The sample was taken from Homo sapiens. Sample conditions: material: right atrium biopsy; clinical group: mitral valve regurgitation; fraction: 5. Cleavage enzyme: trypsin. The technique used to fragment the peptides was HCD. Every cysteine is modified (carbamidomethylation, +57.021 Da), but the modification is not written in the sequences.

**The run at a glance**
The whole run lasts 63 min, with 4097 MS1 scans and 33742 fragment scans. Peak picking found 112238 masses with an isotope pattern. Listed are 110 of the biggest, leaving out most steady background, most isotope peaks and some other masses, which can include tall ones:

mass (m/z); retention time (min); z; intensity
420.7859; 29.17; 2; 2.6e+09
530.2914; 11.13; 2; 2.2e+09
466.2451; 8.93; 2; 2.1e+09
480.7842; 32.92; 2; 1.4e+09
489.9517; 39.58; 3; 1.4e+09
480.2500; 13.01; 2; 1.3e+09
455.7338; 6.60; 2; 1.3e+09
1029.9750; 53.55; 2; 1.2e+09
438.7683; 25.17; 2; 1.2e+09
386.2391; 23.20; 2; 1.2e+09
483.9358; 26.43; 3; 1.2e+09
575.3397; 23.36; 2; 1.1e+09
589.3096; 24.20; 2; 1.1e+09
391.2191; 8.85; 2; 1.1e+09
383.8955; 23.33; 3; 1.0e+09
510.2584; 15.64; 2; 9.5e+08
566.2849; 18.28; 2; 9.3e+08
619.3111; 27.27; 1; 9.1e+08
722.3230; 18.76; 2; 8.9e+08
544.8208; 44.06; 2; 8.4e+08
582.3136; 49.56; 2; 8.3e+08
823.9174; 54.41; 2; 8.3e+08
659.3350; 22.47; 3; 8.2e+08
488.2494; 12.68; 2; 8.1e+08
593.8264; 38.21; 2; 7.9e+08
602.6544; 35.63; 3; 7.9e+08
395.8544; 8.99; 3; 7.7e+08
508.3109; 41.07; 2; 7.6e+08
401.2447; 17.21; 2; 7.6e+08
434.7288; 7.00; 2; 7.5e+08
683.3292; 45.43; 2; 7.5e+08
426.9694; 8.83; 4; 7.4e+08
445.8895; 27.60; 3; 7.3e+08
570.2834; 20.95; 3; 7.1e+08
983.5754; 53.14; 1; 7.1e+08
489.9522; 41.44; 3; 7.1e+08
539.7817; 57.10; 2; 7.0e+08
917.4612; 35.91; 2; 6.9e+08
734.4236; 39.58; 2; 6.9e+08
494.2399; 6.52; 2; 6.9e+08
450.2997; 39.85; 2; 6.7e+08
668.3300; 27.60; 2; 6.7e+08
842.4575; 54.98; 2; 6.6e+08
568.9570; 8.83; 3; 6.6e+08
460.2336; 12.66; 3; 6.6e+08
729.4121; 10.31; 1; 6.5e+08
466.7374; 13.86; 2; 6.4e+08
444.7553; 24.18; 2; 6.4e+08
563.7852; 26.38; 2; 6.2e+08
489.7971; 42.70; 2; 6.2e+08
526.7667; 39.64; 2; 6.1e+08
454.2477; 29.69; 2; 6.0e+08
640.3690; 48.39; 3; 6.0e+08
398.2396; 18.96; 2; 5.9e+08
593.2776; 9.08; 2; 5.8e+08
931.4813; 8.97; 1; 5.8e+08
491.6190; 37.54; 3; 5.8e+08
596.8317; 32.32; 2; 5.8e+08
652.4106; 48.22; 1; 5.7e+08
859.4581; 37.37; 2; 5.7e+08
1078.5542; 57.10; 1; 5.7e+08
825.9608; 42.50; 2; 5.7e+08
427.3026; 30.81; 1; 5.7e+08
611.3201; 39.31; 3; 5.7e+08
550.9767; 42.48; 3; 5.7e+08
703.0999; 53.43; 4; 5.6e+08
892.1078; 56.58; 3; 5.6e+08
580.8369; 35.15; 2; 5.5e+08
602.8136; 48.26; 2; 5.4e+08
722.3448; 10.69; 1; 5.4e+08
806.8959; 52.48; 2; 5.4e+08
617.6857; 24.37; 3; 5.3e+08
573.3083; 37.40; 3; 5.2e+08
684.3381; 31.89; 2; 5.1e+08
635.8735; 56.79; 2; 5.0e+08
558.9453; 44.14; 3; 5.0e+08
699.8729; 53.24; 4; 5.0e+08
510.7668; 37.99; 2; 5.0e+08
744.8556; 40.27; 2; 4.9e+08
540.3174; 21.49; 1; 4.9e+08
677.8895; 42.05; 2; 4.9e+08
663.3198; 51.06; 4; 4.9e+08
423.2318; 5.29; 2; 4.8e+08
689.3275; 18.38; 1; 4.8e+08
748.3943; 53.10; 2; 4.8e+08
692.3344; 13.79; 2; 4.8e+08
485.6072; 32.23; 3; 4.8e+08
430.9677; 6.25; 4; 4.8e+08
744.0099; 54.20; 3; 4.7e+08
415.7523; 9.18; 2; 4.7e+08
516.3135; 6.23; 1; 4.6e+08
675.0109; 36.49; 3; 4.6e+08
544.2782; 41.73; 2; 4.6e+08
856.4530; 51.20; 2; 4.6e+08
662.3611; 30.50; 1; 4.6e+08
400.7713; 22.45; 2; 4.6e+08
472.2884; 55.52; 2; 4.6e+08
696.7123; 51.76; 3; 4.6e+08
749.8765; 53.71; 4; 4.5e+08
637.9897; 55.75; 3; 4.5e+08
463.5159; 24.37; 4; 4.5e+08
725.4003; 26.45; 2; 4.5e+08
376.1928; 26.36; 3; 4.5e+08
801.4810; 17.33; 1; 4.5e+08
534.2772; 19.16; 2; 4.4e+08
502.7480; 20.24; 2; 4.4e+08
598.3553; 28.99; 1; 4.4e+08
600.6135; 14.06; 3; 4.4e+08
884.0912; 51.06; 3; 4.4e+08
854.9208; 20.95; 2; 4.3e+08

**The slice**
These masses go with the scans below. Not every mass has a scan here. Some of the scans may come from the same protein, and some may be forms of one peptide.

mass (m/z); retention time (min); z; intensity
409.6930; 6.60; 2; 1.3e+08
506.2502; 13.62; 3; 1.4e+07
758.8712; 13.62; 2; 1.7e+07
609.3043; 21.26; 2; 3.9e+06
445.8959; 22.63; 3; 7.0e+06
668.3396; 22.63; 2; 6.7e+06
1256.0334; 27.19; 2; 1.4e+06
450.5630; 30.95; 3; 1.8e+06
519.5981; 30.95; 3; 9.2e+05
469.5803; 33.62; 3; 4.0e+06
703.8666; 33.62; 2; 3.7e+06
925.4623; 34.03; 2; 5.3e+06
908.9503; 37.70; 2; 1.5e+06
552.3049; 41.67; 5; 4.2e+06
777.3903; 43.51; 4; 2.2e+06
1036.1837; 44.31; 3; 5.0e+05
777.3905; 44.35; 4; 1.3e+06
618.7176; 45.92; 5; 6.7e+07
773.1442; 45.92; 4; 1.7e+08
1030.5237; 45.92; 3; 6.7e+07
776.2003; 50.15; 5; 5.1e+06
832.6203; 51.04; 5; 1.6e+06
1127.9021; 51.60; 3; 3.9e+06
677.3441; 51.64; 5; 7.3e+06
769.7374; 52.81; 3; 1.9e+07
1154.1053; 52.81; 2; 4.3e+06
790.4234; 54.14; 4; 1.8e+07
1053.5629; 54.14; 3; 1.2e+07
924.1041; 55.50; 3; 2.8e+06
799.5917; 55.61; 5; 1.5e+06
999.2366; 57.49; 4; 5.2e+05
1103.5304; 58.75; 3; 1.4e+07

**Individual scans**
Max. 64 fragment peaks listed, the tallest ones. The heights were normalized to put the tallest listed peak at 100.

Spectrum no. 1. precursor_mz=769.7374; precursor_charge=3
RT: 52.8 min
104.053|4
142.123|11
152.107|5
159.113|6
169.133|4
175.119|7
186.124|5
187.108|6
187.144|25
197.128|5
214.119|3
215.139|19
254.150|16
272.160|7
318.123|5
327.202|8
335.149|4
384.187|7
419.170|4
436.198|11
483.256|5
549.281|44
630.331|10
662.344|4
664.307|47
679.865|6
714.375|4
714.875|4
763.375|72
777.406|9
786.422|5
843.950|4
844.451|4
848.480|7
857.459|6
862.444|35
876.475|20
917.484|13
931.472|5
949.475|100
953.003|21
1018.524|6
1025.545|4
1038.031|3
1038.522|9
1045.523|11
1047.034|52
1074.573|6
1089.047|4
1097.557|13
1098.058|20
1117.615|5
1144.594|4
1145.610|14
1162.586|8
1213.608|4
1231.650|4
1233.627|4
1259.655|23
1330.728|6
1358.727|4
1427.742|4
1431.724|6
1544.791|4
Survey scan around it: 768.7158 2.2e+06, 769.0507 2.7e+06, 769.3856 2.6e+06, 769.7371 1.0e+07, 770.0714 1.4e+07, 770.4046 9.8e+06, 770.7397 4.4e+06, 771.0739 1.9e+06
Matches:
  LTGMAFRVPTANVSVVDLTCR, very high, 99%
Fragment matches: {"y(1)": 175.119, "y(2)": 335.149, "y(3)": 436.198, "y(4)": 549.281, "y(5)": 664.307, "y(6)": 763.375, "y(7)": 862.444, "y(8)": 949.475, "y(10)": 1162.586, "y(11)": 1233.627, "y(13)": 1431.724, "y(15)^2": 843.950, "y(16)^2": 917.484, "y(17)^2": 953.003, "y(18)^2": 1018.524, "y(19)^2": 1047.034, "y(20)^2": 1097.557, "b(2)": 215.139, "b(3)": 272.160, "b(7)": 777.406, "b(8)": 876.475, "b(10)": 1074.573, "b(11)": 1145.610, "b(12)": 1259.655, "b(12)^2": 630.331, "b(13)": 1358.727, "b(13)^2": 679.865, "y(2)-17": 318.123, "y(3)-17": 419.170, "y(8)-18": 931.472, "y(19)-18^2": 1038.031, "y(19)-17^2": 1038.522, "y(20)-17^2": 1089.047, "b(2)-18": 197.128, "b(3)-18": 254.150, "b(14)-18": 1427.742, "b(14)-18^2": 714.375, "b(14)-17^2": 714.875, "a(2)": 187.144, "a(8)": 848.480, "a(11)": 1117.615, "a(13)": 1330.728, "internal VS-28": 159.113, "internal NV-28": 186.124, "internal VS": 187.108, "internal NV": 214.119, "internal PTAN": 384.187, "internal PTANV": 483.256, "immonium M": 104.053, "y(15)^2+i": 844.451, "y(20)^2+i": 1098.058}

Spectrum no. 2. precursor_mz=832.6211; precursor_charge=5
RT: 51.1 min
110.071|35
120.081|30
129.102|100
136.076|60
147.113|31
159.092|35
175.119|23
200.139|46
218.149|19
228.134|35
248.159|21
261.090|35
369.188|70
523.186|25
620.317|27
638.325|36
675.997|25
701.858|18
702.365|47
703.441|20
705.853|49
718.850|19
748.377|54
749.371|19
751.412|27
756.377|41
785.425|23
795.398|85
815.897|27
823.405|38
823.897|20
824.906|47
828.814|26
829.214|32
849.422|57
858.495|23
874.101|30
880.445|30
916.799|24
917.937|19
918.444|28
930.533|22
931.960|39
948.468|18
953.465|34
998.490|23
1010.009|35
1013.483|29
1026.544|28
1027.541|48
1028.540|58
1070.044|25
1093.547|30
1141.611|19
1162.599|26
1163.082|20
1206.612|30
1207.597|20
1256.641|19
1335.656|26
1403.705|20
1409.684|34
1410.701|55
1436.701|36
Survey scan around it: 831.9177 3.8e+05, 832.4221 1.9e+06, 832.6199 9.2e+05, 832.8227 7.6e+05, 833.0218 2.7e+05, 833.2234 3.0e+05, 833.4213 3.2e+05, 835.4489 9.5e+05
Matches:
  RPDPATIEGCAQLKPNNYLLAWHTPFNEKGSGFGAATK isolated at M+2, very high, 99%
Fragment matches: {"y(1)": 147.113, "y(2)": 248.159, "y(9)": 795.398, "y(14)": 1410.701, "y(14)^2": 705.853, "y(15)^2": 756.377, "y(16)^2": 824.906, "y(17)^2": 917.937, "y(18)^2": 953.465, "y(19)^2": 1010.009, "y(24)^3": 874.101, "y(25)^3": 916.799, "y(33)^3": 1207.597, "b(3)": 369.188, "b(6)": 638.325, "b(7)": 751.412, "b(8)": 880.445, "b(13)": 1409.684, "b(17)^2": 931.960, "b(18)^3": 675.997, "b(19)^2": 1070.044, "y(1)-18": 129.102, "y(16)-18^2": 815.897, "b(6)-18": 620.317, "precursor-17^5": 828.814, "immonium H": 110.071, "immonium F": 120.081, "immonium Y": 136.076, "immonium W": 159.092, "y(17)^2+i": 918.444}

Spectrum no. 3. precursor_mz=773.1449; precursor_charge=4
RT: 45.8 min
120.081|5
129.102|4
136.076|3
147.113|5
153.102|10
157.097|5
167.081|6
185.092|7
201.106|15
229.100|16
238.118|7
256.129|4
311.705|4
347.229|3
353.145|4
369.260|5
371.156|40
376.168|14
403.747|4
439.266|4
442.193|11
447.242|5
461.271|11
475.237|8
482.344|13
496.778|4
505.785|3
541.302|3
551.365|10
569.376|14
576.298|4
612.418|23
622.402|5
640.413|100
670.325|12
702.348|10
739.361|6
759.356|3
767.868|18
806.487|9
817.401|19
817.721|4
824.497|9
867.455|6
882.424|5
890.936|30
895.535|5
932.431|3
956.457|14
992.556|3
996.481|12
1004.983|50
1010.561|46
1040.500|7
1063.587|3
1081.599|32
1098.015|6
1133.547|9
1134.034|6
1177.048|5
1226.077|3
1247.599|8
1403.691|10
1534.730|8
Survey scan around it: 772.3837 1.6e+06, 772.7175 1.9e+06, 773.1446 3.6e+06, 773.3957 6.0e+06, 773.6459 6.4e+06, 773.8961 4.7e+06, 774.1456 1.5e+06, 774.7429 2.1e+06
Matches:
  RVIISAPSADAPMFVMGVNHEKYDNSLK, very high, 99%
Fragment matches: {"y(1)": 147.113, "y(3)": 347.229, "y(4)": 461.271, "y(5)": 576.298, "y(6)": 739.361, "y(7)": 867.455, "y(9)": 1133.547, "y(10)": 1247.599, "y(12)": 1403.691, "y(12)^2": 702.348, "y(13)": 1534.730, "y(13)^2": 767.868, "y(14)^2": 817.401, "y(15)^2": 890.936, "y(16)^2": 956.457, "y(17)^2": 1004.983, "y(17)^3": 670.325, "y(18)^2": 1040.500, "y(19)^2": 1098.015, "y(21)^2": 1177.048, "b(3)": 369.260, "b(4)": 482.344, "b(5)": 569.376, "b(6)": 640.413, "b(8)": 824.497, "b(9)": 895.535, "b(10)": 1010.561, "b(10)^2": 505.785, "b(11)": 1081.599, "b(11)^2": 541.302, "y(1)-18": 129.102, "y(13)-17^2": 759.356, "y(15)-17^2": 882.424, "b(2)-17^2": 120.081, "b(5)-18": 551.365, "b(6)-18": 622.402, "b(6)-18^2": 311.705, "b(8)-18": 806.487, "b(8)-18^2": 403.747, "b(9)-18^2": 439.266, "b(10)-18": 992.556, "b(10)-18^2": 496.778, "b(11)-18": 1063.587, "a(6)": 612.418, "internal GV": 157.097, "internal PS-18": 167.081, "internal PS": 185.092, "internal PM-28": 201.106, "internal PM": 229.100, "internal SAP-18": 238.118, "internal SAP": 256.129, "internal PSAD": 371.156, "internal PMF": 376.168, "internal PSADA": 442.193, "internal PMFV": 475.237, "immonium Y": 136.076}

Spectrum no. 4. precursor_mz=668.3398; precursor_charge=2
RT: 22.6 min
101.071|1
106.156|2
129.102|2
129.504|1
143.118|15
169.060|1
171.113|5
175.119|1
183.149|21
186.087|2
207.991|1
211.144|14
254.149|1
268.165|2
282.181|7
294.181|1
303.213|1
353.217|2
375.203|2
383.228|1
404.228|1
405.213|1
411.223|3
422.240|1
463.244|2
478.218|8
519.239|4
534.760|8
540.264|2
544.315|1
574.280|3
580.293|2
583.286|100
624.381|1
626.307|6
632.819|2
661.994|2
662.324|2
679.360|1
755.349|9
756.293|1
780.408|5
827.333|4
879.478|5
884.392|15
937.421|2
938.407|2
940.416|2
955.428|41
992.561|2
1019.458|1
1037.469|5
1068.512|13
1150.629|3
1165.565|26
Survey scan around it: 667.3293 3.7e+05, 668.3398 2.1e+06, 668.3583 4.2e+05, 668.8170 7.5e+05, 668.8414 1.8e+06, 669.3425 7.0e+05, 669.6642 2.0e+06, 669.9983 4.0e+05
Matches:
  AVPLAEEYCRK, very high, 99%
Fragment matches: {"y(2)": 303.213, "y(3)": 463.244, "y(4)": 626.307, "y(5)": 755.349, "y(6)": 884.392, "y(7)": 955.428, "y(7)^2": 478.218, "y(8)": 1068.512, "y(8)^2": 534.760, "y(9)": 1165.565, "y(9)^2": 583.286, "y(10)^2": 632.819, "b(2)": 171.113, "b(3)": 268.165, "y(1)-18": 129.102, "y(7)-18": 937.421, "y(7)-17": 938.407, "y(9)-18^2": 574.280, "a(2)": 143.118, "internal PL-28": 183.149, "internal PL": 211.144, "internal PLA": 282.181, "internal PLAE": 411.223, "internal PLAEE": 540.264}

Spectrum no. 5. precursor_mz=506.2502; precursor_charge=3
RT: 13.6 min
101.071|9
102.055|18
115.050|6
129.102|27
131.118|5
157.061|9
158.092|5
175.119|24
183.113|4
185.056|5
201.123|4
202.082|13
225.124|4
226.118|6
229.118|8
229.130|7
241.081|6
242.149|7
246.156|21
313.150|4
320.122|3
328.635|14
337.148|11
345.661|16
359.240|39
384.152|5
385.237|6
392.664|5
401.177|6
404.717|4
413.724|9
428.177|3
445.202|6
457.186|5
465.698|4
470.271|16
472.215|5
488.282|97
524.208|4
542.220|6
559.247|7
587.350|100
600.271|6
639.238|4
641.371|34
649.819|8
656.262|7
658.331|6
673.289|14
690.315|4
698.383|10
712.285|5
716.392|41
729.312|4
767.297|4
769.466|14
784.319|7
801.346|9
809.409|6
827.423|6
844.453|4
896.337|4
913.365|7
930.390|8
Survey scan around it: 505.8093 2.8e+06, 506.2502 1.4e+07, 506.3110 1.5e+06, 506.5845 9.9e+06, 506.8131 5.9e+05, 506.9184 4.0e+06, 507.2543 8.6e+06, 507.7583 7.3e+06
Matches:
  SNKDGGNQEVEIAR, very high, 99%
Fragment matches: {"y(1)": 175.119, "y(2)": 246.156, "y(3)": 359.240, "y(4)": 488.282, "y(5)": 587.350, "y(6)": 716.392, "y(7)": 844.453, "y(12)^2": 658.331, "b(2)": 202.082, "b(4)": 445.202, "b(6)": 559.247, "b(7)": 673.289, "b(7)^2": 337.148, "b(8)": 801.346, "b(8)^2": 401.177, "b(9)": 930.390, "b(9)^2": 465.698, "y(1)-17": 158.092, "y(2)-17": 229.130, "y(4)-18": 470.271, "y(6)-18": 698.383, "y(7)-17": 827.423, "y(7)-18^2": 413.724, "y(12)-17^2": 649.819, "b(2)-17": 185.056, "b(3)-17": 313.150, "b(4)-17": 428.177, "b(6)-17": 542.220, "b(7)-17": 656.262, "b(7)-17^2": 328.635, "b(8)-17": 784.319, "b(8)-17^2": 392.664, "b(9)-17": 913.365, "b(9)-17^2": 457.186, "internal GG": 115.050, "internal EV-28": 201.123, "internal EV": 229.118, "immonium Q": 101.071, "immonium E": 102.055}

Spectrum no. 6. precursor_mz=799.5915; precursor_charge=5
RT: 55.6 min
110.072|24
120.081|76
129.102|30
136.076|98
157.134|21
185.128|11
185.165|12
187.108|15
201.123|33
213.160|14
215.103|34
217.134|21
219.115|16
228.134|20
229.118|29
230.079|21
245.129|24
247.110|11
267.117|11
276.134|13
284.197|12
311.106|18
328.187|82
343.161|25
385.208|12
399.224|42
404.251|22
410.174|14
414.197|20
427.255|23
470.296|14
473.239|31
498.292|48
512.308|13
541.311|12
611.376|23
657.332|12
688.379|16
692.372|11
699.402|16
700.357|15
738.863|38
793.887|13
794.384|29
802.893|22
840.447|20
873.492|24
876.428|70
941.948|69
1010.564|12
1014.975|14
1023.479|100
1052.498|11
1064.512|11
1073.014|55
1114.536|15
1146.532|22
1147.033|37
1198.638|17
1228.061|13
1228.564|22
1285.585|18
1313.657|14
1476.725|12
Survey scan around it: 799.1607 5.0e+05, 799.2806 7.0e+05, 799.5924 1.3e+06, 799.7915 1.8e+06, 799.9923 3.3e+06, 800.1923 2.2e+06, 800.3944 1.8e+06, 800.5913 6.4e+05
Matches:
  VDIVAINDPFIDLNYM[+15.9949]VYMFQYDSTHGKFHGTVK, very high, 99%
Fragment matches: {"y(4)": 404.251, "y(5)": 541.311, "y(6)": 688.379, "y(8)": 873.492, "y(11)": 1198.638, "y(12)": 1313.657, "y(12)^2": 657.332, "y(13)": 1476.725, "y(13)^2": 738.863, "y(14)^2": 802.893, "y(15)^2": 876.428, "y(16)^2": 941.948, "y(17)^2": 1023.479, "y(18)^2": 1073.014, "y(19)^2": 1146.532, "y(20)^2": 1228.061, "b(2)": 215.103, "b(3)": 328.187, "b(4)": 427.255, "b(5)": 498.292, "b(6)": 611.376, "b(8)": 840.447, "y(1)-18": 129.102, "y(14)-18^2": 793.887, "y(14)-17^2": 794.384, "y(17)-17^2": 1014.975, "y(19)-64^2": 1114.536, "a(2)": 187.108, "a(5)": 470.296, "internal AI-28": 157.134, "internal AI": 185.128, "internal IV-28": 185.165, "internal TV": 201.123, "internal IV": 213.160, "internal PF-28": 217.134, "internal M[+15.9949]V-28": 219.115, "internal IN": 228.134, "internal DI": 229.118, "internal ND": 230.079, "internal PF": 245.129, "internal M[+15.9949]V": 247.110, "internal FQ": 276.134, "internal IVA": 284.197, "internal YM[+15.9949]": 311.106, "internal IND": 343.161, "internal DIVA": 399.224, "internal YM[+15.9949]V": 410.174, "internal AIND": 414.197, "internal DPFI": 473.239, "immonium H": 110.072, "immonium F": 120.081, "immonium Y": 136.076, "y(19)^2+i": 1147.033, "y(20)^2+i": 1228.564}

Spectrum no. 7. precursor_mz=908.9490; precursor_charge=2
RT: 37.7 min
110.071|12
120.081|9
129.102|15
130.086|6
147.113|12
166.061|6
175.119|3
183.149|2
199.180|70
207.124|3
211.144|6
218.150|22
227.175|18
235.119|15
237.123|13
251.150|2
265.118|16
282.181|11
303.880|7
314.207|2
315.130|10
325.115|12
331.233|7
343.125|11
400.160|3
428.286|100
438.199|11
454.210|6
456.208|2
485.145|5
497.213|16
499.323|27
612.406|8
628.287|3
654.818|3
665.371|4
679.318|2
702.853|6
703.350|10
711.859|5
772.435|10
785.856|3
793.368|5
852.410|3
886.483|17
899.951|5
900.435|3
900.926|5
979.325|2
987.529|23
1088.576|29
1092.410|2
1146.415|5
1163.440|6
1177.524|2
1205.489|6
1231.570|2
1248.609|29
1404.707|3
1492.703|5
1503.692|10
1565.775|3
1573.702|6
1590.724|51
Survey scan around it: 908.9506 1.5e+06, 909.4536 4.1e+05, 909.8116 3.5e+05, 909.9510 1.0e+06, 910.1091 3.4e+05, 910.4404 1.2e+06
Matches:
  IISN[-17.0265]ASCTTNCLAPLAK, moderate, 70%
  none of these, very low, 30%
Fragment matches: {"y(1)": 147.113, "y(2)": 218.150, "y(3)": 331.233, "y(4)": 428.286, "y(5)": 499.323, "y(6)": 612.406, "y(7)": 772.435, "y(8)": 886.483, "y(9)": 987.529, "y(10)": 1088.576, "y(11)": 1248.609, "y(14)": 1503.692, "y(15)": 1590.724, "y(16)^2": 852.410, "b(2)": 227.175, "b(3)": 314.207, "b(11)": 1205.489, "y(1)-18": 129.102, "y(1)-17": 130.086, "y(11)-17": 1231.570, "y(15)-17": 1573.702, "a(2)": 199.180, "precursor-18^2": 899.951, "precursor-17^2": 900.435, "internal PL-28": 183.149, "internal PL": 211.144, "internal LAP": 282.181, "internal SN[-17.0265]AS": 343.125}

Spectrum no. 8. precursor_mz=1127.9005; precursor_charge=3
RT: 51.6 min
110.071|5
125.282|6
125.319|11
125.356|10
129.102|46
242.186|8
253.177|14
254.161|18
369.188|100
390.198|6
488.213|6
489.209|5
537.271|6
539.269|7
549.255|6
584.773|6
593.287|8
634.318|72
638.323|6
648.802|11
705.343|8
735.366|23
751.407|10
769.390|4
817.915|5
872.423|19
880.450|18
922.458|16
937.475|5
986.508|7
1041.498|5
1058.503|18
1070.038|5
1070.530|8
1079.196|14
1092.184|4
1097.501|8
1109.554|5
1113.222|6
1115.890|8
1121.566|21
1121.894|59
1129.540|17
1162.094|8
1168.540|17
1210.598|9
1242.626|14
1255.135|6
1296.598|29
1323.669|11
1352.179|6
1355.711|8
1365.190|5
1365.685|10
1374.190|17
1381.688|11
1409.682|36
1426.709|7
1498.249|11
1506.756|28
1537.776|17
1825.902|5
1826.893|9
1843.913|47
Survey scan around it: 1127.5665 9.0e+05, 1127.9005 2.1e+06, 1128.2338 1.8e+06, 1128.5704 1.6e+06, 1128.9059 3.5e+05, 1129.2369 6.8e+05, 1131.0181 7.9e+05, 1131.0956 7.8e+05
Matches:
  RPDPATIEGCAQLKPNNYLLAWHTPFNEK isolated at M+1, very high, 99%
Fragment matches: {"y(3)": 390.198, "y(5)": 634.318, "y(6)": 735.366, "y(7)": 872.423, "y(8)": 1058.503, "y(9)": 1129.540, "y(10)": 1242.626, "y(11)": 1355.711, "y(15)": 1843.913, "y(15)^2": 922.458, "y(16)^2": 986.508, "y(26)^2": 1506.756, "b(2)": 254.161, "b(3)": 369.188, "b(5)": 537.271, "b(6)": 638.323, "b(7)": 751.407, "b(8)": 880.450, "b(9)": 937.475, "b(10)": 1097.501, "b(10)^2": 549.255, "b(11)": 1168.540, "b(11)^2": 584.773, "b(12)": 1296.598, "b(12)^2": 648.802, "b(13)": 1409.682, "b(13)^2": 705.343, "b(14)": 1537.776, "b(14)^2": 769.390, "b(15)^2": 817.915, "b(19)^2": 1070.038, "b(21)^2": 1162.094, "b(22)^2": 1255.135, "b(23)^2": 1323.669, "b(24)^2": 1374.190, "y(1)-18": 129.102, "y(15)-18": 1825.902, "y(15)-17": 1826.893, "y(26)-17^2": 1498.249, "b(24)-18^2": 1365.190, "b(24)-17^2": 1365.685, "a(13)": 1381.688, "precursor-18^3": 1121.566, "precursor-17^3": 1121.894, "internal LK": 242.186, "internal PFNE": 488.213, "internal PNNY": 489.209, "immonium H": 110.071}

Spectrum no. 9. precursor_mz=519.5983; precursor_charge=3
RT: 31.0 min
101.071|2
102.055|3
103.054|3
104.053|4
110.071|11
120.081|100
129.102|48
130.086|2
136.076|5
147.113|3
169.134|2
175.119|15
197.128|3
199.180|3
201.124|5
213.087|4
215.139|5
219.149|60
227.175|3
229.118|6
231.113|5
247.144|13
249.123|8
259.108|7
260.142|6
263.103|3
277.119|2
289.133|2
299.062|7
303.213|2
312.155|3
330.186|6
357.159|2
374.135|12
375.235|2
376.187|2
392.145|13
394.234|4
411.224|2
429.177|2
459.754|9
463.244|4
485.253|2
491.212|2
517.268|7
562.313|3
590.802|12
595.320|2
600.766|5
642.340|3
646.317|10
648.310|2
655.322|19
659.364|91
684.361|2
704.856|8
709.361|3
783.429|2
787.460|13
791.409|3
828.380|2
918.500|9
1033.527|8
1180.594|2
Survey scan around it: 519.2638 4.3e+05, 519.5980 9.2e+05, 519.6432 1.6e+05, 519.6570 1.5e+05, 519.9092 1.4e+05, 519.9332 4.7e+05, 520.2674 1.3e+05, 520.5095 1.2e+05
Matches:
  FVEFDMKPVCKR isolated at M+1, very high, 99%
Fragment matches: {"y(1)": 175.119, "y(2)": 303.213, "y(3)": 463.244, "y(4)": 562.313, "y(5)": 659.364, "y(5)^2": 330.186, "y(6)": 787.460, "y(6)^2": 394.234, "y(7)": 918.500, "y(7)^2": 459.754, "y(8)": 1033.527, "y(8)^2": 517.268, "y(9)": 1180.594, "y(9)^2": 590.802, "y(10)^2": 655.322, "y(11)^2": 704.856, "b(2)": 247.144, "b(3)": 376.187, "y(5)-17": 642.340, "y(10)-18^2": 646.317, "a(2)": 219.149, "internal PV-28": 169.134, "internal PV": 197.128, "internal VE-28": 201.124, "internal VE": 229.118, "internal EF-28": 249.123, "internal EF-18": 259.108, "internal MK": 260.142, "internal FD": 263.103, "internal EF": 277.119, "internal CK": 289.133, "internal PVC": 357.159, "internal EFD-18": 374.135, "internal EFD": 392.145, "internal KPVC": 485.253, "internal VEFD": 491.212, "immonium E": 102.055, "immonium M": 104.053, "immonium F": 120.081}

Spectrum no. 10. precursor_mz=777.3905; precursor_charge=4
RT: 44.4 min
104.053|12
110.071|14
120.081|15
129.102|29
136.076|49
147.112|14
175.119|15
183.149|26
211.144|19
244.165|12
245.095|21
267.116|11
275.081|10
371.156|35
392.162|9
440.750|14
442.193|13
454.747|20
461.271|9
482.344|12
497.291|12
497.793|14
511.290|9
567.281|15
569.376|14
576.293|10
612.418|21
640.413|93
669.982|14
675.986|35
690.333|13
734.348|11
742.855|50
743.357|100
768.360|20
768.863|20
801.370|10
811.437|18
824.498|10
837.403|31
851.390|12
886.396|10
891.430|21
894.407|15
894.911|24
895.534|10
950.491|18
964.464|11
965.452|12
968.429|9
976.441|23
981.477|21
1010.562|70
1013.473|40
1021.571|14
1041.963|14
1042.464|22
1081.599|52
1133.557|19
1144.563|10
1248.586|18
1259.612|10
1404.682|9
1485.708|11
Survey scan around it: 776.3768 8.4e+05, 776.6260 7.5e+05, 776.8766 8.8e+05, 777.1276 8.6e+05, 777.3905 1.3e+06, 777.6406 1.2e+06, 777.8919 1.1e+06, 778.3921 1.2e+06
Relative to scan 3, the neutral mass is about 16.98 Da heavier. The peaks in common include scan 3's b(8), b(9), b(10), b(11), y(1), y(4), y(5) and y(9). Shifted by that mass, divided by the ion's charge: scan 3's y(17)^2 to 1013.473, y(17)^3 to 675.986.
Matches:
  RVIISAPSADAPM[+15.9949]FVMGVN[+0.9840]HEKYDNSLK, high, 90%
  RVIISAPSADAP[+15.9949]MFVMGVN[+0.9840]HEKYDNSLK, very low, 5%
The fragments leave the site open.
Fragment matches, assuming the first: {"y(1)": 147.112, "y(4)": 461.271, "y(5)": 576.293, "y(9)": 1133.557, "y(9)^2": 567.281, "y(10)": 1248.586, "y(12)": 1404.682, "y(13)^2": 768.360, "y(15)^2": 891.430, "y(17)^2": 1013.473, "y(17)^3": 675.986, "b(4)": 482.344, "b(5)": 569.376, "b(6)": 640.413, "b(8)": 824.498, "b(9)": 895.534, "b(10)": 1010.562, "b(11)": 1081.599, "y(1)-18": 129.102, "y(17)-64^2": 981.477, "b(2)-17^2": 120.081, "a(6)": 612.418, "internal PM[+15.9949]": 245.095, "internal PSAD": 371.156, "internal PM[+15.9949]F": 392.162, "internal PSADA": 442.193, "immonium M": 104.053, "immonium H": 110.071, "immonium Y": 136.076, "y(13)^2+i": 768.863}

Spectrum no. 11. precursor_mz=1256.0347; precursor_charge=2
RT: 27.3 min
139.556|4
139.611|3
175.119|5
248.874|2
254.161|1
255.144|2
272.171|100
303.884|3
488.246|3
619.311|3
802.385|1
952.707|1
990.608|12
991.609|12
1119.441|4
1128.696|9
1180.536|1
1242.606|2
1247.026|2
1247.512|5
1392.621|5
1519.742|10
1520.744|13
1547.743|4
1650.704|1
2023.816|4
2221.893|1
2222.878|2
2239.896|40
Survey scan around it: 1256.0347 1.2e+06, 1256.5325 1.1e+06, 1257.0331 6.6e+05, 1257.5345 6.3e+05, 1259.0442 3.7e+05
Matches:
  RVSVCAETYNPDEEEEDTDPR, high, 90%
Fragment matches: {"y(1)": 175.119, "y(2)": 272.171, "y(4)": 488.246, "y(9)": 1119.441, "b(7)": 802.385, "b(10)": 1180.536, "b(12)": 1392.621, "b(14)": 1650.704, "b(17)": 2023.816, "b(19)": 2239.896, "y(2)-18": 254.161, "y(2)-17": 255.144, "b(19)-18": 2221.893, "b(19)-17": 2222.878, "precursor-18^2": 1247.026, "precursor-17^2": 1247.512}

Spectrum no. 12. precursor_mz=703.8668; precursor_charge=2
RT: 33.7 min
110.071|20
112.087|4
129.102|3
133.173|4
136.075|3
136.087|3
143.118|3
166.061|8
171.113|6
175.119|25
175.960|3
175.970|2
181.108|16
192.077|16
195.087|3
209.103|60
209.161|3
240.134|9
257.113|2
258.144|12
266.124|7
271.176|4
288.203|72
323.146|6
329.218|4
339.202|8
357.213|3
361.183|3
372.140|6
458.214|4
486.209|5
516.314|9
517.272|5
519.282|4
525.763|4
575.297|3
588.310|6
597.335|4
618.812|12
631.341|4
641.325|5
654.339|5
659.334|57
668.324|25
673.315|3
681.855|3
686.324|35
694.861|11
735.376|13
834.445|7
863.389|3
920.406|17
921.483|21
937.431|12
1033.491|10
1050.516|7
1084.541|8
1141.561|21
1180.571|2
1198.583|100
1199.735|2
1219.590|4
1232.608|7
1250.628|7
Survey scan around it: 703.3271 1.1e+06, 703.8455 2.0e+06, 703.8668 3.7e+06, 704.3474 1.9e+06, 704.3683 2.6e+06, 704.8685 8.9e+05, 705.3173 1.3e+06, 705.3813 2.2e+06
Matches:
  VASVLGTMEMGRR, very high, 99%
Fragment matches: {"y(1)": 175.119, "y(4)": 519.282, "y(8)": 937.431, "y(9)": 1050.516, "y(9)^2": 525.763, "y(10)^2": 575.297, "y(11)^2": 618.812, "b(2)": 171.113, "b(3)": 258.144, "b(4)": 357.213, "b(12)": 1232.608, "y(7)-17": 863.389, "y(8)-17": 920.406, "y(9)-17": 1033.491, "y(11)-17": 1219.590, "b(3)-18": 240.134, "b(4)-18": 339.202, "a(2)": 143.118, "a(4)": 329.218, "precursor-18^2": 694.861, "immonium R-17": 112.087}

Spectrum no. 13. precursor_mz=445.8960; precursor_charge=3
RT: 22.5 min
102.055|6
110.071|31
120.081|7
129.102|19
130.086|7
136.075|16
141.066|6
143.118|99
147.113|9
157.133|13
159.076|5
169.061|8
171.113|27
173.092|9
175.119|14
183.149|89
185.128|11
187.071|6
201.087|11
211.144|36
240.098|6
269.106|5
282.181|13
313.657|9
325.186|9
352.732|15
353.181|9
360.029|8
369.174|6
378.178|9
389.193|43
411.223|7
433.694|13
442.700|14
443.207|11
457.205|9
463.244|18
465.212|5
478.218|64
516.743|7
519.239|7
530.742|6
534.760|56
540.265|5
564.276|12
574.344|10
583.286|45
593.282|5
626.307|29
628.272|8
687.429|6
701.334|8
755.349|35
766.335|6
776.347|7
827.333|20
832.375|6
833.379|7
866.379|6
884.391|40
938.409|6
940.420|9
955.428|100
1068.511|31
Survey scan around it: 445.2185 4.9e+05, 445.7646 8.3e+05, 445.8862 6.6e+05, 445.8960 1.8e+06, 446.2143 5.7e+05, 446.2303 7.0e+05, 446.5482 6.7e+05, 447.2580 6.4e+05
Same neutral mass as scan 4, in a different charge state and at about the same time. Shared peaks include scan 4's y(4), y(5), y(6), y(7), y(7)^2, y(8), y(8)^2 and y(9)^2.
Matches:
  AVPLAEEYCRK, very high, 99%
Fragment matches: {"y(1)": 147.113, "y(3)": 463.244, "y(4)": 626.307, "y(4)^2": 313.657, "y(5)": 755.349, "y(5)^2": 378.178, "y(6)": 884.391, "y(6)^2": 442.700, "y(7)": 955.428, "y(7)^2": 478.218, "y(8)": 1068.511, "y(8)^2": 534.760, "y(9)^2": 583.286, "y(9)^3": 389.193, "b(2)": 171.113, "y(1)-18": 129.102, "y(1)-17": 130.086, "y(5)-18^2": 369.174, "y(6)-18": 866.379, "y(6)-18^2": 433.694, "y(7)-17": 938.409, "a(2)": 143.118, "internal LA-28": 157.133, "internal AE-28": 173.092, "internal PL-28": 183.149, "internal LA": 185.128, "internal AE": 201.087, "internal PL": 211.144, "internal PLA": 282.181, "internal PLAE": 411.223, "internal PLAEE": 540.265, "immonium E": 102.055, "immonium Y": 136.075}

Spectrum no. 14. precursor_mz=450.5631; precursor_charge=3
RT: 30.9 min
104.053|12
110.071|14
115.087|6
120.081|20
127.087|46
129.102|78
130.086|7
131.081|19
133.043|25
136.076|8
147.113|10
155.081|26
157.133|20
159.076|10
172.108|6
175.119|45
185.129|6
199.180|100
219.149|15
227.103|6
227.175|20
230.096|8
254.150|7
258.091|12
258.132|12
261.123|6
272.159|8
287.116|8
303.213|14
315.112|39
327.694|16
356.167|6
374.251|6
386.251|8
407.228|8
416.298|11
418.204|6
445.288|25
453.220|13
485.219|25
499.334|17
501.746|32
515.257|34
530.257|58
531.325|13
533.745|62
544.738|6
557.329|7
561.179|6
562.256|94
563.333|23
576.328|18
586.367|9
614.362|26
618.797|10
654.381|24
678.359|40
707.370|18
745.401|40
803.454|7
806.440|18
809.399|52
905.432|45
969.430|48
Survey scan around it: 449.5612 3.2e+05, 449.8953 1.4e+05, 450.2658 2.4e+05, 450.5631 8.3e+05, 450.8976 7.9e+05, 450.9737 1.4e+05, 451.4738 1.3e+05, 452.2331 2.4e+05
Matches:
  LLGPCMDIM[+15.9949]KR, very high, 99%
Fragment matches: {"y(1)": 175.119, "y(2)": 303.213, "y(4)": 563.333, "y(5)": 678.359, "y(6)": 809.399, "y(7)": 969.430, "y(7)^2": 485.219, "y(8)^2": 533.745, "y(8)^3": 356.167, "y(9)^2": 562.256, "y(10)^2": 618.797, "b(2)": 227.175, "y(3)-64": 386.251, "y(4)-64": 499.334, "y(5)-64": 614.362, "y(6)-64": 745.401, "y(7)-64": 905.432, "y(7)-64^2": 453.220, "y(8)-64^2": 501.746, "y(9)-64^2": 530.257, "a(2)": 199.180, "internal GPC": 315.112, "immonium M": 104.053, "immonium C(cam)": 133.043}

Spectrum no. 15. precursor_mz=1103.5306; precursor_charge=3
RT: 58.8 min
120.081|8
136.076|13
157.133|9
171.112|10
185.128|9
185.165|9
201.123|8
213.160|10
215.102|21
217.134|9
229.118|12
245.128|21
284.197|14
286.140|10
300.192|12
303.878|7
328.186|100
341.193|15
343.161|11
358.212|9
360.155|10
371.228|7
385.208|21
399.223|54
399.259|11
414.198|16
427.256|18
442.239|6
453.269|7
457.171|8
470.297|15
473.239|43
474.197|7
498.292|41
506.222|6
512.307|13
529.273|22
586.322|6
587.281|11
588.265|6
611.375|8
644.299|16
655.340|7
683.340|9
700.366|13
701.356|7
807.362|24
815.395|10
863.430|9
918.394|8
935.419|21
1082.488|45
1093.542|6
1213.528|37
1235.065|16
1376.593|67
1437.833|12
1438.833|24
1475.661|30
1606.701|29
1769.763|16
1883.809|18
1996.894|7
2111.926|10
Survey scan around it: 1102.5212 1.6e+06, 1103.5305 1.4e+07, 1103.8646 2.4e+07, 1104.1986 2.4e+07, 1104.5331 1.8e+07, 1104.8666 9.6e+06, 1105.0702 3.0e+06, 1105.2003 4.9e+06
Against scan 6, this peptide measures about 685.35 Da lighter. The peaks in common include scan 6's b(2), b(3), b(4), b(5) and b(6).
Matches:
  VDIVAINDPFIDLNYMVYMFQYDSTHGK, very high, 99%
Fragment matches: {"y(3)": 341.193, "y(4)": 442.239, "y(5)": 529.273, "y(6)": 644.299, "y(7)": 807.362, "y(8)": 935.419, "y(9)": 1082.488, "y(10)": 1213.528, "y(11)": 1376.593, "y(12)": 1475.661, "y(13)": 1606.701, "y(14)": 1769.763, "y(15)": 1883.809, "y(16)": 1996.894, "y(17)": 2111.926, "y(20)^2": 1235.065, "b(2)": 215.102, "b(3)": 328.186, "b(4)": 427.256, "b(5)": 498.292, "b(6)": 611.375, "y(8)-17": 918.394, "a(3)": 300.192, "a(4)": 399.259, "a(5)": 470.297, "internal AI-28": 157.133, "internal VA": 171.112, "internal AI": 185.128, "internal IV-28": 185.165, "internal DI-28": 201.123, "internal IV": 213.160, "internal PF-28": 217.134, "internal DI": 229.118, "internal PF": 245.128, "internal IVA": 284.197, "internal IND": 343.161, "internal PFI": 358.212, "internal DPF": 360.155, "internal DIVA": 399.223, "internal AIND": 414.198, "internal DPFI": 473.239, "internal NDPF": 474.197, "internal DLNY": 506.222, "internal PFIDL": 586.322, "internal PFIDLN": 700.366, "immonium F": 120.081, "immonium Y": 136.076}

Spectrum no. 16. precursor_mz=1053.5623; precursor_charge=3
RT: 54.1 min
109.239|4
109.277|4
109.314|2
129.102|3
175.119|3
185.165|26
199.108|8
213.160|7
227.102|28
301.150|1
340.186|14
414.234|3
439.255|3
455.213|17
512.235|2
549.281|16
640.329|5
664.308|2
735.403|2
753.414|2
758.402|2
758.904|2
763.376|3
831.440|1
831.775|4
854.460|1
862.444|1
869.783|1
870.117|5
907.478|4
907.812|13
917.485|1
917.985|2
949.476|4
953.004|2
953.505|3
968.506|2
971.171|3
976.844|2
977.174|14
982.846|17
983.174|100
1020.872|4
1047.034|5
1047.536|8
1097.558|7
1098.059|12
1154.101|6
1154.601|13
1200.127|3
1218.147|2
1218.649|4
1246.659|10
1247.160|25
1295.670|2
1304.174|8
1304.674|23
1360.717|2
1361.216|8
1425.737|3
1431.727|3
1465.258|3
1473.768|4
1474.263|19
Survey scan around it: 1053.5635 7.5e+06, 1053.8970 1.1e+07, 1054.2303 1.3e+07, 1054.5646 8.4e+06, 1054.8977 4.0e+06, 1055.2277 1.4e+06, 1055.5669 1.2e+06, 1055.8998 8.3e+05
Compared with scan 1, this peptide measures about 851.47 Da heavier. Recurring here: scan 1's y(6), y(7), y(8), y(13), y(16)^2, y(17)^2, y(19)^2 and y(20)^2.
Matches:
  VIPELN[+0.9840]GKLTGMAFRVPTANVSVVDLTCR, high, 90%
Fragment matches: {"y(1)": 175.119, "y(4)": 549.281, "y(5)": 664.308, "y(6)": 763.376, "y(7)": 862.444, "y(8)": 949.476, "y(13)": 1431.727, "y(16)^2": 917.485, "y(17)^2": 953.004, "y(19)^2": 1047.034, "y(20)^2": 1097.558, "y(21)^2": 1154.101, "y(22)^2": 1218.147, "y(23)^2": 1246.659, "y(24)^2": 1304.174, "y(25)^2": 1360.717, "y(27)^2": 1473.768, "y(27)^3": 982.846, "b(2)": 213.160, "b(4)": 439.255, "y(24)-17^2": 1295.670, "y(27)-17^2": 1465.258, "a(2)": 185.165, "internal N[+0.9840]GK": 301.150, "internal IPE": 340.186, "internal LN[+0.9840]GK": 414.234, "internal PELN[+0.9840]": 455.213, "internal PELN[+0.9840]G": 512.235, "internal PELN[+0.9840]GK": 640.329, "y(16)^2+i": 917.985, "y(17)^2+i": 953.505, "y(19)^2+i": 1047.536, "y(20)^2+i": 1098.059, "y(21)^2+i": 1154.601, "y(22)^2+i": 1218.649, "y(23)^2+i": 1247.160, "y(24)^2+i": 1304.674}

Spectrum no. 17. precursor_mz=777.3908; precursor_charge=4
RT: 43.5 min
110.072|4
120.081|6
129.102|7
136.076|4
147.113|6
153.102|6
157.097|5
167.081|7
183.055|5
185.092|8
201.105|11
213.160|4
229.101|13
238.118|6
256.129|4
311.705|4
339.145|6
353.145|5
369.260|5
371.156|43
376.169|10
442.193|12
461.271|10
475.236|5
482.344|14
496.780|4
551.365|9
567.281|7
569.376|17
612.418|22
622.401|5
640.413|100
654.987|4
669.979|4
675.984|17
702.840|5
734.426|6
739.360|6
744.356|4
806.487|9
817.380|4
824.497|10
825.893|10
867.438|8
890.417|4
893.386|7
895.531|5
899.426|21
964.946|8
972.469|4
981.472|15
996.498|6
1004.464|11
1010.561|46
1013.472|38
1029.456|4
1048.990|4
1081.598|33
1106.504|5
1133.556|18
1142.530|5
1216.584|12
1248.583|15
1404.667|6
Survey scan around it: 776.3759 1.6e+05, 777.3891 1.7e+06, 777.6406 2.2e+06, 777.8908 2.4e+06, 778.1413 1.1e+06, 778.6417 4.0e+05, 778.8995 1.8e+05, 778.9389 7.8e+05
The same precursor as scan 10. A modification may sit on another residue here, which would move the fragments between the two sites. The peaks in common include scan 10's y(1), y(4), y(9), y(9)^2, y(10), y(12), y(17)^2 and y(17)^3.
Matches:
  RVIISAPSADAPMFVM[+15.9949]GVN[+0.9840]HEKYDNSLK, very high, 98%
Fragment matches: {"y(1)": 147.113, "y(4)": 461.271, "y(6)": 739.360, "y(8)": 996.498, "y(9)": 1133.556, "y(9)^2": 567.281, "y(10)": 1248.583, "y(12)": 1404.667, "y(12)^2": 702.840, "y(14)^2": 825.893, "y(15)^2": 899.426, "y(16)^2": 964.946, "y(17)^2": 1013.472, "y(17)^3": 675.984, "y(18)^2": 1048.990, "y(19)^2": 1106.504, "b(3)": 369.260, "b(4)": 482.344, "b(5)": 569.376, "b(6)": 640.413, "b(8)": 824.497, "b(9)": 895.531, "b(10)": 1010.561, "b(11)": 1081.598, "y(1)-18": 129.102, "y(14)-17^2": 817.380, "y(15)-18^2": 890.417, "y(17)-64^2": 981.472, "y(17)-18^2": 1004.464, "b(2)-17^2": 120.081, "b(5)-18": 551.365, "b(6)-18": 622.401, "b(6)-18^2": 311.705, "b(8)-18": 806.487, "b(10)-18^2": 496.780, "a(6)": 612.418, "internal GV": 157.097, "internal PS-18": 167.081, "internal PS": 185.092, "internal PM-28": 201.105, "internal VI": 213.160, "internal PM": 229.101, "internal SAP-18": 238.118, "internal SAP": 256.129, "internal PSAD": 371.156, "internal PMF": 376.169, "internal PSADA": 442.193, "internal PMFV": 475.236, "immonium H": 110.072, "immonium Y": 136.076}

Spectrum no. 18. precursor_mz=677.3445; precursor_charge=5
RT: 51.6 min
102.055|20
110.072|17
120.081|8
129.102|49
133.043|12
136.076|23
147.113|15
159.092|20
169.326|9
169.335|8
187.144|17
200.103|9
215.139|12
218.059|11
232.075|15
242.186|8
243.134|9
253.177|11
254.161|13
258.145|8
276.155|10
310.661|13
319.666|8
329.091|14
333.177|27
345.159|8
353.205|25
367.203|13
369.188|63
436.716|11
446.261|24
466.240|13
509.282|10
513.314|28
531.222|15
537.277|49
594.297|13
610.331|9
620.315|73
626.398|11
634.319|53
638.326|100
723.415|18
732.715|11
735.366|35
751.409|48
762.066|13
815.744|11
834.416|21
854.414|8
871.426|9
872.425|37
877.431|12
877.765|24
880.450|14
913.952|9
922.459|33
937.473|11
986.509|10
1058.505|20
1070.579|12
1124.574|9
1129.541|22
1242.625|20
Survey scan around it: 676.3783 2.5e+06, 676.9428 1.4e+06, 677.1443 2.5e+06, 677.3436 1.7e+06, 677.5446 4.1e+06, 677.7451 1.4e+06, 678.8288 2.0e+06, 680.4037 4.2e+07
Matches:
  RPDPATIEGCAQLKPNNYLLAWHTPFNEK isolated at M+2, very high, 99%
Fragment matches: {"y(1)": 147.113, "y(2)": 276.155, "y(5)": 634.319, "y(6)": 735.366, "y(7)": 872.425, "y(7)^2": 436.716, "y(8)": 1058.505, "y(9)": 1129.541, "y(10)": 1242.625, "y(15)^2": 922.459, "y(16)^2": 986.509, "y(19)^3": 762.066, "y(21)^3": 834.416, "y(22)^3": 877.431, "b(2)": 254.161, "b(3)": 369.188, "b(4)": 466.240, "b(5)": 537.277, "b(6)": 638.326, "b(6)^2": 319.666, "b(7)": 751.409, "b(8)": 880.450, "b(9)": 937.473, "y(1)-18": 129.102, "y(2)-18": 258.145, "y(7)-18": 854.414, "y(15)-17^2": 913.952, "b(6)-18": 620.315, "b(6)-18^2": 310.661, "b(7)-18^2": 367.203, "a(5)": 509.282, "a(6)": 610.331, "a(7)": 723.415, "internal TI-28": 187.144, "internal AQ": 200.103, "internal TI": 215.139, "internal GC": 218.059, "internal CA": 232.075, "internal LK": 242.186, "internal IE": 243.134, "immonium E": 102.055, "immonium H": 110.072, "immonium F": 120.081, "immonium C(cam)": 133.043, "immonium Y": 136.076, "immonium W": 159.092, "y(22)^3+i": 877.765}

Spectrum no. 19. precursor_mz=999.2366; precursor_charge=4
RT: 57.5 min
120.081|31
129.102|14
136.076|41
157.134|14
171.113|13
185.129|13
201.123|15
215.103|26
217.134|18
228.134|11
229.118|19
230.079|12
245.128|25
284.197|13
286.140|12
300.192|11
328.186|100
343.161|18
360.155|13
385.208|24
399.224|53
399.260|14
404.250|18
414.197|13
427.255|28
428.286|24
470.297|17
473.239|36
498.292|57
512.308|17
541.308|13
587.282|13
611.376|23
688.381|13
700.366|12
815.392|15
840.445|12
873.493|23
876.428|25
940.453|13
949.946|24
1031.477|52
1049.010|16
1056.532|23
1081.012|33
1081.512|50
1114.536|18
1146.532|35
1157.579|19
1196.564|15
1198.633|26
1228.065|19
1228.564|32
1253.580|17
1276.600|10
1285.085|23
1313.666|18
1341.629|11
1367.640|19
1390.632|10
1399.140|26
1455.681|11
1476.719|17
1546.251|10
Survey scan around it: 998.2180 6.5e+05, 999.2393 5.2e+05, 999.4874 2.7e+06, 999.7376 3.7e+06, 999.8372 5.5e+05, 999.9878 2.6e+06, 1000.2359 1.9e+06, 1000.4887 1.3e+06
Same neutral mass as scan 6, at another charge, but 2 min later. A modification may sit on another residue here, which would move the fragments between the two sites. Recurring here: that scan's y(6), y(8), y(11), y(12), y(13), y(15)^2, y(19)^2 and y(20)^2.
Matches:
  VDIVAINDPFIDLNYMVYM[+15.9949]FQYDSTHGKFHGTVK, very high, 99%
Fragment matches: {"y(4)": 404.250, "y(5)": 541.308, "y(6)": 688.381, "y(8)": 873.493, "y(11)": 1198.633, "y(12)": 1313.666, "y(13)": 1476.719, "y(15)^2": 876.428, "y(16)^2": 949.946, "y(17)^2": 1031.477, "y(18)^2": 1081.012, "y(19)^2": 1146.532, "y(20)^2": 1228.065, "y(21)^2": 1285.085, "y(22)^2": 1341.629, "y(23)^2": 1399.140, "y(24)^2": 1455.681, "b(2)": 215.103, "b(3)": 328.186, "b(4)": 427.255, "b(5)": 498.292, "b(6)": 611.376, "b(8)": 840.445, "y(1)-18": 129.102, "y(18)-64^2": 1049.010, "y(19)-64^2": 1114.536, "y(23)-17^2": 1390.632, "a(3)": 300.192, "a(4)": 399.260, "a(5)": 470.297, "internal AI-28": 157.134, "internal VA": 171.113, "internal AI": 185.129, "internal TV": 201.123, "internal PF-28": 217.134, "internal IN": 228.134, "internal DI": 229.118, "internal ND": 230.079, "internal PF": 245.128, "internal IVA": 284.197, "internal IND": 343.161, "internal DPF": 360.155, "internal DIVA": 399.224, "internal AIND": 414.197, "internal DPFI": 473.239, "internal PFIDLN": 700.366, "immonium F": 120.081, "immonium Y": 136.076, "y(18)^2+i": 1081.512, "y(20)^2+i": 1228.564}

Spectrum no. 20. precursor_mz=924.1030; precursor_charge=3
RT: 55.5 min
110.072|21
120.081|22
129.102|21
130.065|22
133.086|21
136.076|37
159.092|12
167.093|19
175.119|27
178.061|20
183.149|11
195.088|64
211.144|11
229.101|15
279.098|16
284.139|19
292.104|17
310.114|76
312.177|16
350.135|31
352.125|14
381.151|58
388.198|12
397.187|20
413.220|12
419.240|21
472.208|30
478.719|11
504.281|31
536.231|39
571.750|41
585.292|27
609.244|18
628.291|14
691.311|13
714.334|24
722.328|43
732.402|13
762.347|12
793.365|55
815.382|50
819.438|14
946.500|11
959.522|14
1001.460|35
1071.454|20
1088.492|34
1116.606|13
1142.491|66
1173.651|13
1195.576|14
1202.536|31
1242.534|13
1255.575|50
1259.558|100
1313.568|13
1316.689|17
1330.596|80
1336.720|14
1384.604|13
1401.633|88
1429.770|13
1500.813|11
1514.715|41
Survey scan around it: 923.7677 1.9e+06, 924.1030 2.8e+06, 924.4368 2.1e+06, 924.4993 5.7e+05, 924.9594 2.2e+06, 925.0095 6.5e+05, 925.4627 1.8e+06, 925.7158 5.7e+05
Matches:
  GHDAPMIAYDALLAAGNSWTELCHR isolated at M+1, very high, 99%
Fragment matches: {"y(1)": 175.119, "y(2)": 312.177, "y(3)": 472.208, "y(4)": 585.292, "y(5)": 714.334, "y(6)": 815.382, "y(7)": 1001.460, "y(8)": 1088.492, "y(9)": 1202.536, "y(10)": 1259.558, "y(11)": 1330.596, "y(12)": 1401.633, "y(13)": 1514.715, "b(2)": 195.088, "b(3)": 310.114, "b(4)": 381.151, "b(6)": 609.244, "b(7)": 722.328, "b(8)": 793.365, "b(8)^2": 397.187, "b(9)^2": 478.719, "b(10)": 1071.454, "b(10)^2": 536.231, "b(11)": 1142.491, "b(11)^2": 571.750, "b(12)": 1255.575, "b(12)^2": 628.291, "y(10)-17": 1242.534, "y(11)-17": 1313.568, "y(12)-17": 1384.604, "b(3)-18": 292.104, "a(2)": 167.093, "internal PM": 229.101, "internal YD": 279.098, "internal AYD": 350.135, "internal APMI": 413.220, "internal PMIAYD": 691.311, "immonium H": 110.072, "immonium Y": 136.076, "immonium W": 159.092}

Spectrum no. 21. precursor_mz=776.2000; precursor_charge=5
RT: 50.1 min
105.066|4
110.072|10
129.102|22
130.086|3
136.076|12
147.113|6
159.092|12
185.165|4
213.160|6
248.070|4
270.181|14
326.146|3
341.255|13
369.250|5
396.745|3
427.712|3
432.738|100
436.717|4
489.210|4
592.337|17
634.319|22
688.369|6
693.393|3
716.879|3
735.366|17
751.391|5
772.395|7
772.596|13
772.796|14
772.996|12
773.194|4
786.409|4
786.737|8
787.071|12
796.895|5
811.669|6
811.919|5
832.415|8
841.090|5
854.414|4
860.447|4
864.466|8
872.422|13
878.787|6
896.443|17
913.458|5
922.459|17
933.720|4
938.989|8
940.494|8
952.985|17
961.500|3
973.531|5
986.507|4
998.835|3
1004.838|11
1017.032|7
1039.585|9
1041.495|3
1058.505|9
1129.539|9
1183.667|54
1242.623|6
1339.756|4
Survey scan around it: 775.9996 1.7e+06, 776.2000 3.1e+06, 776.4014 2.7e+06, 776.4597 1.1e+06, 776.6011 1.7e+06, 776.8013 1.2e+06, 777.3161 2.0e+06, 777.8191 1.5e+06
Matches:
  LPERRPDPATIEGCAQLKPNNYLLAWHTPFNEK isolated at M+1, very high, 99%
Fragment matches: {"y(1)": 147.113, "y(5)": 634.319, "y(6)": 735.366, "y(7)": 872.422, "y(7)^2": 436.717, "y(8)": 1058.505, "y(9)": 1129.539, "y(10)": 1242.623, "y(15)^2": 922.459, "y(16)^2": 986.507, "y(26)^3": 1004.838, "b(7)": 864.466, "b(7)^2": 432.738, "b(12)^2": 688.369, "b(13)^2": 716.879, "b(14)^2": 796.895, "b(15)^2": 832.415, "b(16)^2": 896.443, "b(17)^2": 952.985, "b(18)^2": 1017.032, "b(21)^3": 786.737, "b(22)^3": 841.090, "b(23)^3": 878.787, "y(1)-18": 129.102, "y(1)-17": 130.086, "y(7)-18": 854.414, "y(7)-18^2": 427.712, "y(15)-18^2": 913.458, "precursor-18^5": 772.395, "precursor-17^5": 772.596, "internal PNN": 326.146, "internal PNNY": 489.210, "immonium H": 110.072, "immonium Y": 136.076, "immonium W": 159.092, "precursor-17^5+i": 772.796, "precursor-17^5+2i": 772.996, "precursor-17^5+3i": 773.194, "b(21)^3+i": 787.071}

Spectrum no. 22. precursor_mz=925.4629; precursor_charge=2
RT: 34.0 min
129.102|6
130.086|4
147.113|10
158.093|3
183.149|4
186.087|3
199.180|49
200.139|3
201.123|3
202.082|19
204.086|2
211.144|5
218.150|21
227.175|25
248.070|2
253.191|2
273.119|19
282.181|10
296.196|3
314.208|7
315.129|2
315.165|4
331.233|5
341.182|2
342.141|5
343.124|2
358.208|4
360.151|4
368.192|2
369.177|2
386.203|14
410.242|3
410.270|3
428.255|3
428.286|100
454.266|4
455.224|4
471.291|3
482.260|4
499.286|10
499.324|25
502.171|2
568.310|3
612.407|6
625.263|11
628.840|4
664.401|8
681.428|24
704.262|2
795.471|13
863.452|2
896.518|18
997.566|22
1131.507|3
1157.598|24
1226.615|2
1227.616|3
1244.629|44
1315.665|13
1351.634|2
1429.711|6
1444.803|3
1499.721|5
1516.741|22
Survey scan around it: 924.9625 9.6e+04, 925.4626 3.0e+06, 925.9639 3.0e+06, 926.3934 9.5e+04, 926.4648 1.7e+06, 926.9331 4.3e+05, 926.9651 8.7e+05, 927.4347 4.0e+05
Matches: none found

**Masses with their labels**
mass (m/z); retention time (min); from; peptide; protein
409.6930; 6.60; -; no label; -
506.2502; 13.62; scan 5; SNKDGGNQEVEIAR; PRKAR2A
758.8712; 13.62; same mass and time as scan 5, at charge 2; SNKDGGNQEVEIAR; PRKAR2A
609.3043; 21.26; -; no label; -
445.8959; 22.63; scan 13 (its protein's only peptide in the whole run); AVPLAEEYCRK; ADPRHL1 (rests on one peptide)
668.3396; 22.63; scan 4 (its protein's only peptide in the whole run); AVPLAEEYCRK; ADPRHL1 (rests on one peptide)
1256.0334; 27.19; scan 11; RVSVCAETYNPDEEEEDTDPR; PRKAR2A
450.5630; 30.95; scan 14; LLGPCMDIM[+15.9949]KR; PRKAR2A
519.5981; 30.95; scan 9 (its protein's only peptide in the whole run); FVEFDMKPVCKR isolated at M+1; LIMS2 (rests on one peptide)
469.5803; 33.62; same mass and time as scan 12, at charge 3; VASVLGTMEMGRR; AKR7A2
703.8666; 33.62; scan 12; VASVLGTMEMGRR; AKR7A2
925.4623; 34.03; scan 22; no label; -
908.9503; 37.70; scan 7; IISN[-17.0265]ASCTTNCLAPLAK (uncertain); GAPDH, if the peptide is right
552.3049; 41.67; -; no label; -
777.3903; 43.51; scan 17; RVIISAPSADAPMFVM[+15.9949]GVN[+0.9840]HEKYDNSLK; GAPDH
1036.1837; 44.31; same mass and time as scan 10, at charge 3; RVIISAPSADAPM[+15.9949]FVMGVN[+0.9840]HEKYDNSLK (site uncertain); GAPDH
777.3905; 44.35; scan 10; RVIISAPSADAPM[+15.9949]FVMGVN[+0.9840]HEKYDNSLK (site uncertain); GAPDH
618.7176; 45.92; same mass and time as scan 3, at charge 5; RVIISAPSADAPMFVMGVNHEKYDNSLK; GAPDH
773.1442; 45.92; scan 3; RVIISAPSADAPMFVMGVNHEKYDNSLK; GAPDH
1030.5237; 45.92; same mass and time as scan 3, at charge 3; RVIISAPSADAPMFVMGVNHEKYDNSLK; GAPDH
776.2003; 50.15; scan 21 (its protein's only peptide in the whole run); LPERRPDPATIEGCAQLKPNNYLLAWHTPFNEK isolated at M+1; ADPRHL1 (rests on one peptide)
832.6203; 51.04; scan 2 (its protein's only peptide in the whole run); RPDPATIEGCAQLKPNNYLLAWHTPFNEKGSGFGAATK isolated at M+2; ADPRHL1 (rests on one peptide)
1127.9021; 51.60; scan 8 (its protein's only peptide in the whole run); RPDPATIEGCAQLKPNNYLLAWHTPFNEK isolated at M+1; ADPRHL1 (rests on one peptide)
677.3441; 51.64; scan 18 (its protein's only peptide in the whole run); RPDPATIEGCAQLKPNNYLLAWHTPFNEK isolated at M+2; ADPRHL1 (rests on one peptide)
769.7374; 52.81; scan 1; LTGMAFRVPTANVSVVDLTCR; GAPDH
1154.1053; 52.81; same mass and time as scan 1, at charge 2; LTGMAFRVPTANVSVVDLTCR; GAPDH
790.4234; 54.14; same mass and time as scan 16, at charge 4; VIPELN[+0.9840]GKLTGMAFRVPTANVSVVDLTCR; GAPDH
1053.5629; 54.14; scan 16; VIPELN[+0.9840]GKLTGMAFRVPTANVSVVDLTCR; GAPDH
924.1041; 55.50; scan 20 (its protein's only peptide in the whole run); GHDAPMIAYDALLAAGNSWTELCHR isolated at M+1; ADPRHL1 (rests on one peptide)
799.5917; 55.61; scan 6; VDIVAINDPFIDLNYM[+15.9949]VYMFQYDSTHGKFHGTVK; GAPDH
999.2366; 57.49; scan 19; VDIVAINDPFIDLNYMVYM[+15.9949]FQYDSTHGKFHGTVK; GAPDH
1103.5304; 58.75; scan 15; VDIVAINDPFIDLNYMVYMFQYDSTHGK; GAPDH

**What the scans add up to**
- Scans 1, 3, 6, 10, 15, 16, 17 and 19: 5 peptides of Glyceraldehyde-3-phosphate dehydrogenase (GAPDH, P04406). These scans cover residues 28-61, 118-145 and 220-248 of its 335 residues. Scan 7 may belong here too.
- Scans 2, 4, 8, 13, 18, 20 and 21: 5 peptides of Inactive ADP-ribosyltransferase ARH2 (ADPRHL1, Q8NDY3). These scans cover residues 94-135, 199-209 and 273-297 of its 354 residues.
- Scans 5, 11 and 14: 3 peptides of cAMP-dependent protein kinase type II-alpha regulatory subunit (PRKAR2A, P13861). These scans cover residues 97-117, 316-329 and 370-380 of its 404 residues.